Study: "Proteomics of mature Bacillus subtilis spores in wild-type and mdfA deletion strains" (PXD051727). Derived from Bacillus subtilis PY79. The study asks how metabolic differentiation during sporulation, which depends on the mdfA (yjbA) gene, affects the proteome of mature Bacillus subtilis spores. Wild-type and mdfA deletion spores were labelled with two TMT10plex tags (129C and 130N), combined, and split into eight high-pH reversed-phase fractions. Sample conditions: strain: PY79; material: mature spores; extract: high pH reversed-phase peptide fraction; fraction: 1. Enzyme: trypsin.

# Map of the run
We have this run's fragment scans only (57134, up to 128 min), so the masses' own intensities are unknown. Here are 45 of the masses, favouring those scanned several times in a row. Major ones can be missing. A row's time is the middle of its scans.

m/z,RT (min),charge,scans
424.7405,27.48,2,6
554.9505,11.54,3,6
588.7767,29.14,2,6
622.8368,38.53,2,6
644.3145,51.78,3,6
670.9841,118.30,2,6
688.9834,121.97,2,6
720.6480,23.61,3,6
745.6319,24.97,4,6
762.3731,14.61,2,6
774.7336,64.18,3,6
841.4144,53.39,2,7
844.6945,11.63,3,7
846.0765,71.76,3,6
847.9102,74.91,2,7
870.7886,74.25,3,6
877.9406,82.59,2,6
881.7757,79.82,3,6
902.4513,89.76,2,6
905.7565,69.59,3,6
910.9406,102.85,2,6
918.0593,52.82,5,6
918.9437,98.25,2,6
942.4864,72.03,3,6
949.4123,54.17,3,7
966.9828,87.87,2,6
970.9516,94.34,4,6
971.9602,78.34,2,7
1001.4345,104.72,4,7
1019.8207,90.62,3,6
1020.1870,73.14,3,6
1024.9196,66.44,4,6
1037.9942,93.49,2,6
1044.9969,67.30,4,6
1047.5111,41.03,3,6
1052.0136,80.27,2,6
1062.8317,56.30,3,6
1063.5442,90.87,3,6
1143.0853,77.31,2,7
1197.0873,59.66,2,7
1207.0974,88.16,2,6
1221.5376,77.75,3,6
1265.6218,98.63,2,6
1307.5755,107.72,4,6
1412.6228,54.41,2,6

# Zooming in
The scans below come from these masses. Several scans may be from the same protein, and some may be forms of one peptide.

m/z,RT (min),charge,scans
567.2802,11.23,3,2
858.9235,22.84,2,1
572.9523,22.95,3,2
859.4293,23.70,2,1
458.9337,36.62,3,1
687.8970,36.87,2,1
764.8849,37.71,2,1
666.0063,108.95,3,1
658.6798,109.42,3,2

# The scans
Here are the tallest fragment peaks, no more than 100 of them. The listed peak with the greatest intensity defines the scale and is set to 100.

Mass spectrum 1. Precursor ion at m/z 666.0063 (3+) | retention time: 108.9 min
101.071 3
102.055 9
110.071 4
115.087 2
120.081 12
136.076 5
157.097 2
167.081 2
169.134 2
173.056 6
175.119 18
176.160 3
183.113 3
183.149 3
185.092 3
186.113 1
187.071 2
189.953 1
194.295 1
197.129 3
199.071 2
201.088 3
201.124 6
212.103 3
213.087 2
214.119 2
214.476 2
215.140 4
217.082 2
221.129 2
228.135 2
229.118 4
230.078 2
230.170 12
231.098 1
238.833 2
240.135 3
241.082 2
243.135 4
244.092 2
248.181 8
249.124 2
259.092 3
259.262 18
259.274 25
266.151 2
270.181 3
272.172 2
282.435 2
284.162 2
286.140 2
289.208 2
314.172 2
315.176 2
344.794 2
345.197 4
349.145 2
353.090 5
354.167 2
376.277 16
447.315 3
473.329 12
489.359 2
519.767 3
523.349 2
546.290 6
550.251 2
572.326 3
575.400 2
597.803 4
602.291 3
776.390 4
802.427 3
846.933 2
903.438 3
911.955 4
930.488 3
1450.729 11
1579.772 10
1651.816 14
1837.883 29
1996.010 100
Likeliest peptide: [TMT6plex]-DVQTEIEAVVDEIER, carrying a sodium ion in place of a proton (+21.982 Da) at an undetermined site (fairly high, 90%)
Matched peaks: 101.071 -> imm Q, 102.055 -> imm E, 175.119 -> y1, 230.170 -> cleaved tag, 345.197 -> b1, 546.290 -> y4, 572.326 -> b3, 597.803 -> y10++, 930.488 -> y8, 1450.729 -> b11, 1579.772 -> b12, 1651.816 -> y14, 1996.010 -> precursor

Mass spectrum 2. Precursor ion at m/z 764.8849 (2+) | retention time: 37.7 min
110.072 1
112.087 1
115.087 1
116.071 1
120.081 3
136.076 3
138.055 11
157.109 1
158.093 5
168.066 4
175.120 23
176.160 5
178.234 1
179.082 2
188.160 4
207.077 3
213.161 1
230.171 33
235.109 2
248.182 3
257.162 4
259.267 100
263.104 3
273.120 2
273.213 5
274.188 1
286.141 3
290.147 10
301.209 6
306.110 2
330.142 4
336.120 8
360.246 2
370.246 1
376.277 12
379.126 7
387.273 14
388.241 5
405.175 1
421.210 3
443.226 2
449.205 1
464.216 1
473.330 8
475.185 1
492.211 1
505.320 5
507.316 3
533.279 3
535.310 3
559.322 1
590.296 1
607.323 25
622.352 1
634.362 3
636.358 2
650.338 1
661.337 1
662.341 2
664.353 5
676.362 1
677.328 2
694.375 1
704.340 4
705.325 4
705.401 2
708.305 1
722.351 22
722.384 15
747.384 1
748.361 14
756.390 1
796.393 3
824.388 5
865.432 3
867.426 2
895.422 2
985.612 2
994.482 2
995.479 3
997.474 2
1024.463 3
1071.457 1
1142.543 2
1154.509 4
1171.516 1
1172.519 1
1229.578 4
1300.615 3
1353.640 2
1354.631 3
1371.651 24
Likeliest peptide: [TMT6plex]-ASFEC[Carbamidomethyl]AEEK[TMT6plex] (fairly high, 90%)
Matched peaks: 120.081 -> imm F, 230.171 -> cleaved tag, 273.213 -> a1, 301.209 -> b1, 360.246 -> a2, 376.277 -> y1, 388.241 -> b2, 505.320 -> y2, 507.316 -> a3, 535.310 -> b3, 634.362 -> y3, 636.358 -> a4, 664.353 -> b4, 705.401 -> y4, 796.393 -> a5, 824.388 -> b5, 865.432 -> y5, 867.426 -> a6, 895.422 -> b6, 994.482 -> y6, 1024.463 -> b7

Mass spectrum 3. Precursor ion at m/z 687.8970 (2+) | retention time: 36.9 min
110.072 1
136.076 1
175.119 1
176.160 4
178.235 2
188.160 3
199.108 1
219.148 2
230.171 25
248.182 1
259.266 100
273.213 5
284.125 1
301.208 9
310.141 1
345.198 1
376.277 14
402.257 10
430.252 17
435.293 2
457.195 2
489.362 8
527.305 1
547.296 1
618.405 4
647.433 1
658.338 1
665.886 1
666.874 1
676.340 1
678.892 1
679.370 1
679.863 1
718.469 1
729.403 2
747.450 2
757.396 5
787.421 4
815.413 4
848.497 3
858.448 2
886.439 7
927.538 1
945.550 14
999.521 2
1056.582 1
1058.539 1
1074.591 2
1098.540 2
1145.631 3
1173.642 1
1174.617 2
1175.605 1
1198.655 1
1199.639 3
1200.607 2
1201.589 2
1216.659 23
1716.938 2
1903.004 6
Likeliest peptide: [TMT6plex]-AEPTEELK[TMT6plex] (high, 99%)
Matched peaks: 230.171 -> cleaved tag, 273.213 -> a1, 301.208 -> b1, 376.277 -> y1, 402.257 -> a2, 430.252 -> b2, 457.195 -> int EPTE, 489.362 -> y2, 527.305 -> b3, 618.405 -> y3, 678.892 -> precursor-H2O++, 729.403 -> a5, 747.450 -> y4, 757.396 -> b5, 848.497 -> y5, 858.448 -> a6, 886.439 -> b6, 927.538 -> y6-H2O, 945.550 -> y6, 999.521 -> b7, 1056.582 -> y7-H2O, 1074.591 -> y7
Probably co-isolated: [TMT6plex]-DTTERPEGVEAGTLK[TMT6plex] (3+), giving 547.296 -> b3, 647.433 -> y4, 676.340 -> b4, 718.469 -> y5, 1058.539 -> b7, 1716.938 -> y14

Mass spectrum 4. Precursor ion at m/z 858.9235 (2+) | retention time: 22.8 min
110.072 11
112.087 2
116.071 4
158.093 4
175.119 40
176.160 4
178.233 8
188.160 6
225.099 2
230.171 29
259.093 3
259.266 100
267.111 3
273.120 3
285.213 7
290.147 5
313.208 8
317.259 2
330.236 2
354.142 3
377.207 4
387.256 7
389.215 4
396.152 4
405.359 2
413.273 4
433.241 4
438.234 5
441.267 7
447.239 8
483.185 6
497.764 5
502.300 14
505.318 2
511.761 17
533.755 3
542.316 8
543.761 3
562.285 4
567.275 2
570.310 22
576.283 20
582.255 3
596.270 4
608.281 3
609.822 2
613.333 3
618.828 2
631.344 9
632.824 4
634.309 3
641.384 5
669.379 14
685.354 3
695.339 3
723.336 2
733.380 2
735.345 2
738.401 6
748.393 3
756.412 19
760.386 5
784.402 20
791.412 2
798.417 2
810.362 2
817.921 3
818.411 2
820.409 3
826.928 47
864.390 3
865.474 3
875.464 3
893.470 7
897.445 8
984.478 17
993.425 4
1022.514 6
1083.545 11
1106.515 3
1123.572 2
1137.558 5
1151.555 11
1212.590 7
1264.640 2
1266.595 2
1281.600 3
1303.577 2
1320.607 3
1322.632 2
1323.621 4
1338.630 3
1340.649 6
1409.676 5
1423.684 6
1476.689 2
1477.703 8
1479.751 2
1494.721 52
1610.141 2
Likeliest peptide: [TMT6plex]-M[Oxidation]QEVSHEEIVDR (high, 99%)
Matched peaks: 110.072 -> imm H, 112.087 -> imm R-NH3, 158.093 -> y1-NH3, 175.119 -> y1, 230.171 -> cleaved tag, 273.120 -> y2-NH3, 290.147 -> y2, 354.142 -> int SHE, 377.207 -> b1, 389.215 -> y3, 396.152 -> int HEE, 441.267 -> b2-CH4SO, 483.185 -> int SHEE, 502.300 -> y4, 543.761 -> b7++, 570.310 -> b3-CH4SO, 608.281 -> b8++, 613.333 -> y5-H2O, 631.344 -> y5, 634.309 -> b3, 669.379 -> b4-CH4SO, 733.380 -> b4, 756.412 -> b5-CH4SO, 760.386 -> y6, 820.409 -> b5, 826.928 -> precursor-CH4SO++, 893.470 -> b6-CH4SO, 897.445 -> y7, 984.478 -> y8, 1022.514 -> b7-CH4SO, 1083.545 -> y9, 1151.555 -> b8-CH4SO, 1212.590 -> y10, 1264.640 -> b9-CH4SO, 1322.632 -> y11-H2O, 1323.621 -> y11-NH3, 1340.649 -> y11

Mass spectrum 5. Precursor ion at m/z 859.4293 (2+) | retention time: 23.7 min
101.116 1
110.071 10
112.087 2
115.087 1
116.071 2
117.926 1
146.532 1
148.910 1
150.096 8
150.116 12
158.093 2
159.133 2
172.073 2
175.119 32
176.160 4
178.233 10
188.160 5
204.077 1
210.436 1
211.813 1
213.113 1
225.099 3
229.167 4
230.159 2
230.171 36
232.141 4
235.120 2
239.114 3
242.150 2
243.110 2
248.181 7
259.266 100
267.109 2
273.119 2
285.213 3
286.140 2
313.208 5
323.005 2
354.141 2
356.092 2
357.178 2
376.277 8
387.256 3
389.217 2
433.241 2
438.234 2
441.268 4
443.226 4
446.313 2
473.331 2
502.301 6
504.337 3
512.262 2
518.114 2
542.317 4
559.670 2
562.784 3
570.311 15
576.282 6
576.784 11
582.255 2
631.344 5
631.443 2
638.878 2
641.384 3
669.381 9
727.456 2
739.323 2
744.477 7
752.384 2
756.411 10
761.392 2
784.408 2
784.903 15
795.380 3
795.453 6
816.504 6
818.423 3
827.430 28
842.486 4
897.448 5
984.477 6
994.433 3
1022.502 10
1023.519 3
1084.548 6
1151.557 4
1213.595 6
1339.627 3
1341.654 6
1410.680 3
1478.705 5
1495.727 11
Likeliest peptide: [TMT6plex]-M[Oxidation]QEVSHEEIVDR picked at isotope +1 (medium, 70%); alternatively another sequence or form (very low, 30%)
Matched peaks: 110.071 -> imm H, 112.087 -> imm R-NH3, 158.093 -> y1-NH3, 175.119 -> y1, 230.171 -> cleaved tag, 273.119 -> y2-NH3, 389.217 -> y3, 441.268 -> b2-CH4SO, 502.301 -> y4, 570.311 -> b3-CH4SO, 631.344 -> y5, 669.381 -> b4-CH4SO, 756.411 -> b5-CH4SO, 897.448 -> y7, 984.477 -> y8, 1151.557 -> b8-CH4SO, 1410.680 -> b10-NH3

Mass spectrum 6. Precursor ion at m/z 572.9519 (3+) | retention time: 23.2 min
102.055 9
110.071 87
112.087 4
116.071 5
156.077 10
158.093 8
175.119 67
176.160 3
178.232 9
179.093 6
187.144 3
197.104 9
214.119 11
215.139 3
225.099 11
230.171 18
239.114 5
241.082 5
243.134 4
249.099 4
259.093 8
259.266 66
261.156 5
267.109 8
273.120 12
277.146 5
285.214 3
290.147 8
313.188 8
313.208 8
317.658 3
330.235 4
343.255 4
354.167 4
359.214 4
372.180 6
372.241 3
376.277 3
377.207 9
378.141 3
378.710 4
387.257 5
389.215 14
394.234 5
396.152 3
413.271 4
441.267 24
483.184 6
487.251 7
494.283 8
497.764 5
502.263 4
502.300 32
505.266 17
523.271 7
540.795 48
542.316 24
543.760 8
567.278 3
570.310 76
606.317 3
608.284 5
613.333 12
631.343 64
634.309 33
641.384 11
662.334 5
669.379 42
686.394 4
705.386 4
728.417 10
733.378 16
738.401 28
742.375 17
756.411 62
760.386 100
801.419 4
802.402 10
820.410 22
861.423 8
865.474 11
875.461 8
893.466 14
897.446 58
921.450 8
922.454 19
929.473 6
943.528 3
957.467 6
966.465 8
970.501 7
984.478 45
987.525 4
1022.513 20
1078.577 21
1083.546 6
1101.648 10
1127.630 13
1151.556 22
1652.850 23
The same neutral mass as scan 4, in a different charge state and at about the same time. Recurring here: that scan's y2, y3, y4, y5, y6, y7, y8 and y9.
Likeliest peptide: [TMT6plex]-M[Oxidation]QEVSHEEIVDR (high, 99%)
Matched peaks: 102.055 -> imm E, 110.071 -> imm H, 112.087 -> imm R-NH3, 158.093 -> y1-NH3, 175.119 -> y1, 197.104 -> int SH-CO, 215.139 -> int EI-CO, 225.099 -> int SH, 230.171 -> cleaved tag, 239.114 -> int HE-CO, 241.082 -> int EE-H2O, 243.134 -> int EI, 249.099 -> int HE-H2O, 259.093 -> int EE, 267.109 -> int HE, 273.120 -> y2-NH3, 290.147 -> y2, 354.167 -> int EEI-H2O, 372.180 -> int EEI, 377.207 -> b1, 378.141 -> int HEE-H2O, 389.215 -> y3, 396.152 -> int HEE, 441.267 -> b2-CH4SO, 483.184 -> int SHEE, 487.251 -> b2-H2O, 502.300 -> y4, 505.266 -> b2, 543.760 -> b7++, 567.278 -> precursor-NH3+++, 570.310 -> b3-CH4SO, 606.317 -> a3, 608.284 -> b8++, 613.333 -> y5-H2O, 631.343 -> y5, 634.309 -> b3, 669.379 -> b4-CH4SO, 705.386 -> a4, 733.378 -> b4, 742.375 -> y6-H2O, 756.411 -> b5-CH4SO, 760.386 -> y6, 802.402 -> b5-H2O, 820.410 -> b5, 893.466 -> b6-CH4SO, 897.446 -> y7, 929.473 -> a6, 957.467 -> b6, 966.465 -> y8-H2O, 984.478 -> y8, 1022.513 -> b7-CH4SO, 1083.546 -> y9, 1151.556 -> b8-CH4SO

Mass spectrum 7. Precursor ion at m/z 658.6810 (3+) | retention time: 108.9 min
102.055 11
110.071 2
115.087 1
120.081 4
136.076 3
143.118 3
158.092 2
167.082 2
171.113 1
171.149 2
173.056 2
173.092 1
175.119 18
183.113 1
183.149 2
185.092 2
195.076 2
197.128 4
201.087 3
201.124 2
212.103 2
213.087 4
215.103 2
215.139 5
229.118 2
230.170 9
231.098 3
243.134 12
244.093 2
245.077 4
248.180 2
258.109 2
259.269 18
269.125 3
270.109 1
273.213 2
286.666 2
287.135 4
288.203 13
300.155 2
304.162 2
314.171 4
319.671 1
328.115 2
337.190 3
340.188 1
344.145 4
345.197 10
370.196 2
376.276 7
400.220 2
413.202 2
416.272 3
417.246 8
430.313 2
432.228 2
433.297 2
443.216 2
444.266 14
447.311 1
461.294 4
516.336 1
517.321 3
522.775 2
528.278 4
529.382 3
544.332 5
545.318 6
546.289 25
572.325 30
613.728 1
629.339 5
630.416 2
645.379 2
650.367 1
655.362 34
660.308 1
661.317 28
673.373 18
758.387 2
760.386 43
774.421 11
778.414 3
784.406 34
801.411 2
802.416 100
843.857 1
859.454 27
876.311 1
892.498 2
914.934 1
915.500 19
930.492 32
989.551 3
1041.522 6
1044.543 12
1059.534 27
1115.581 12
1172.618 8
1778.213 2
Against scan 1, this peptide measures about 21.98 Da lighter. Shared peaks include that scan's b1, b3, y1, y4 and y8.
Likeliest peptide: [TMT6plex]-DVQTEIEAVVDEIER (high, 99%)
Matched peaks: 102.055 -> imm E, 143.118 -> int AV-CO, 158.092 -> y1-NH3, 171.113 -> int AV, 173.092 -> int EA-CO, 175.119 -> y1, 201.087 -> int EA, 213.087 -> int TE-H2O, 215.103 -> int VD, 215.139 -> int EI-CO, 230.170 -> cleaved tag, 231.098 -> int TE, 243.134 -> int EI, 245.077 -> int DE, 287.135 -> y2-NH3, 300.155 -> int EAV, 304.162 -> y2, 314.171 -> int IEA, 344.145 -> int VDE, 345.197 -> b1, 400.220 -> y3-NH3, 416.272 -> a2, 417.246 -> y3, 443.216 -> int EIEA, 444.266 -> b2, 528.278 -> y4-H2O, 544.332 -> a3, 546.289 -> y4, 572.325 -> b3, 645.379 -> a4, 655.362 -> b4-H2O, 661.317 -> y5, 673.373 -> b4, 760.386 -> y6, 774.421 -> a5, 784.406 -> b5-H2O, 802.416 -> b5, 859.454 -> y7, 915.500 -> b6, 930.492 -> y8, 1041.522 -> y9-H2O, 1044.543 -> b7, 1059.534 -> y9, 1115.581 -> b8, 1172.618 -> y10

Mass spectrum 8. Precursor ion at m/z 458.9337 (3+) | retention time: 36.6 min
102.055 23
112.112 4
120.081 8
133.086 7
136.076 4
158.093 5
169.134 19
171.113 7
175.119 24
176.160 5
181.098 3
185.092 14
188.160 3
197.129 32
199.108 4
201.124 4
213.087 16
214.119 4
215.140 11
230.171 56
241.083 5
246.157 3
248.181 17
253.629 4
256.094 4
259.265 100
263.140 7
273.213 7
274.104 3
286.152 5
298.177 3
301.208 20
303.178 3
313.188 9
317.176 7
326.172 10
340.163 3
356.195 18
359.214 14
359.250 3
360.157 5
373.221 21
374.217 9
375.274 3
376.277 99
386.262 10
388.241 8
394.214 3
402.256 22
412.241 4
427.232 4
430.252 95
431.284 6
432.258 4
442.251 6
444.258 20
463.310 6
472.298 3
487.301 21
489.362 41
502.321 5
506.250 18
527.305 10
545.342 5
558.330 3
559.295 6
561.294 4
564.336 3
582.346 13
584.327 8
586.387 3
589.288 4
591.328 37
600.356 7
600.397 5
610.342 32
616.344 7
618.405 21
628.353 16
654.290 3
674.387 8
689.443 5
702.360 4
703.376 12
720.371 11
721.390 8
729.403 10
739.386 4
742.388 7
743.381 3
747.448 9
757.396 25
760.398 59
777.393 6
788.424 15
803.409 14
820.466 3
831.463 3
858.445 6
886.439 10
The same neutral mass as scan 3, at another charge and at about the same time. Shared peaks include that scan's b2, b3, b5, b6, y1, y2, y3 and y4.
Likeliest peptide: [TMT6plex]-AEPTEELK[TMT6plex] (high, 99%)
Matched peaks: 102.055 -> imm E, 230.171 -> cleaved tag, 273.213 -> a1, 301.208 -> b1, 359.250 -> y1-NH3, 376.277 -> y1, 402.256 -> a2, 412.241 -> b2-H2O, 430.252 -> b2, 489.362 -> y2, 527.305 -> b3, 600.356 -> a4, 600.397 -> y3-H2O, 610.342 -> b4-H2O, 618.405 -> y3, 628.353 -> b4, 729.403 -> a5, 739.386 -> b5-H2O, 747.448 -> y4, 757.396 -> b5, 831.463 -> y5-NH3, 858.445 -> a6, 886.439 -> b6

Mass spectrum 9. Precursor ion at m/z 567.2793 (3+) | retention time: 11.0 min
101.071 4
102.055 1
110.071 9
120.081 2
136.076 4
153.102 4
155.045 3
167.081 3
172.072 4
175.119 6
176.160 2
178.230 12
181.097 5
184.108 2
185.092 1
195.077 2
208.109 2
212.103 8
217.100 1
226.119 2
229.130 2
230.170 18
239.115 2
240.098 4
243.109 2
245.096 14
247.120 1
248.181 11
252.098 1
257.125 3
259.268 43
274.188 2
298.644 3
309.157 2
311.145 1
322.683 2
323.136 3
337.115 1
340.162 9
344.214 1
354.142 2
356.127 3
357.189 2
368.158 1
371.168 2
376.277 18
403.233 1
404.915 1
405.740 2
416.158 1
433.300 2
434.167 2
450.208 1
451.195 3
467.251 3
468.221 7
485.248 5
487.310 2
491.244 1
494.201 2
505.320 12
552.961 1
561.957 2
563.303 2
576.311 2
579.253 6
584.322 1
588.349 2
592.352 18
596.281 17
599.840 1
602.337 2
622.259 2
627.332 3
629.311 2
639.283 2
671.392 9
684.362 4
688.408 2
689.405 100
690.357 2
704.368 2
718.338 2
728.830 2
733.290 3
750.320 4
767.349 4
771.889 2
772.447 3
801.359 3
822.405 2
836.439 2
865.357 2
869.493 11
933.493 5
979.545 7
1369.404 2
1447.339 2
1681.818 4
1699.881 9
Likeliest peptide: GNPNQQQPM[Oxidation]PSEK[TMT6plex] (high, 99%)
Matched peaks: 101.071 -> imm Q, 102.055 -> imm E, 155.045 -> b2-NH3, 172.072 -> b2, 230.170 -> cleaved tag, 252.098 -> b3-NH3, 340.162 -> int PNQ, 371.168 -> int NQQ, 376.277 -> y1, 467.251 -> y6++, 468.221 -> int PNQQ, 487.310 -> y2-H2O, 494.201 -> b5-NH3, 505.320 -> y2, 592.352 -> y3, 596.281 -> int PNQQQ, 622.259 -> b6-NH3, 639.283 -> b6, 671.392 -> y4-H2O, 689.405 -> y4, 750.320 -> b7-NH3, 767.349 -> b7, 772.447 -> y5-CH4SO, 836.439 -> y5, 869.493 -> y6-CH4SO, 933.493 -> y6

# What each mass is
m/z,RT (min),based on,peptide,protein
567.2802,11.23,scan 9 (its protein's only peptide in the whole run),GNPNQQQPM[Oxidation]PSEK[TMT6plex],gerBC (rests on one peptide)
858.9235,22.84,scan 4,[TMT6plex]-M[Oxidation]QEVSHEEIVDR,yjcG
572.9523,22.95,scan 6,[TMT6plex]-M[Oxidation]QEVSHEEIVDR,yjcG
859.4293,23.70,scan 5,[TMT6plex]-M[Oxidation]QEVSHEEIVDR picked at isotope +1 (uncertain),"yjcG, if the peptide is right"
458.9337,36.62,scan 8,[TMT6plex]-AEPTEELK[TMT6plex],yjcG
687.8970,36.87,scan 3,[TMT6plex]-AEPTEELK[TMT6plex],yjcG
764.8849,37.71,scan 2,[TMT6plex]-ASFEC[Carbamidomethyl]AEEK[TMT6plex],yjcG
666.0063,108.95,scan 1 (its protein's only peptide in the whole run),"[TMT6plex]-DVQTEIEAVVDEIER plus a sodium ion in place of a proton (+21.982 Da), site not determined",yukB (rests on one peptide)
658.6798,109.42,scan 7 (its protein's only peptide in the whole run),[TMT6plex]-DVQTEIEAVVDEIER,yukB (rests on one peptide)

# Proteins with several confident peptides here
- Scans 2, 3, 4, 6 and 8: 3 peptides of Putative phosphoesterase YjcG (yjcG, O31629). These scans cover residues 39-47, 86-93 and 136-147 of its 171 residues. Scan 5 may belong here too.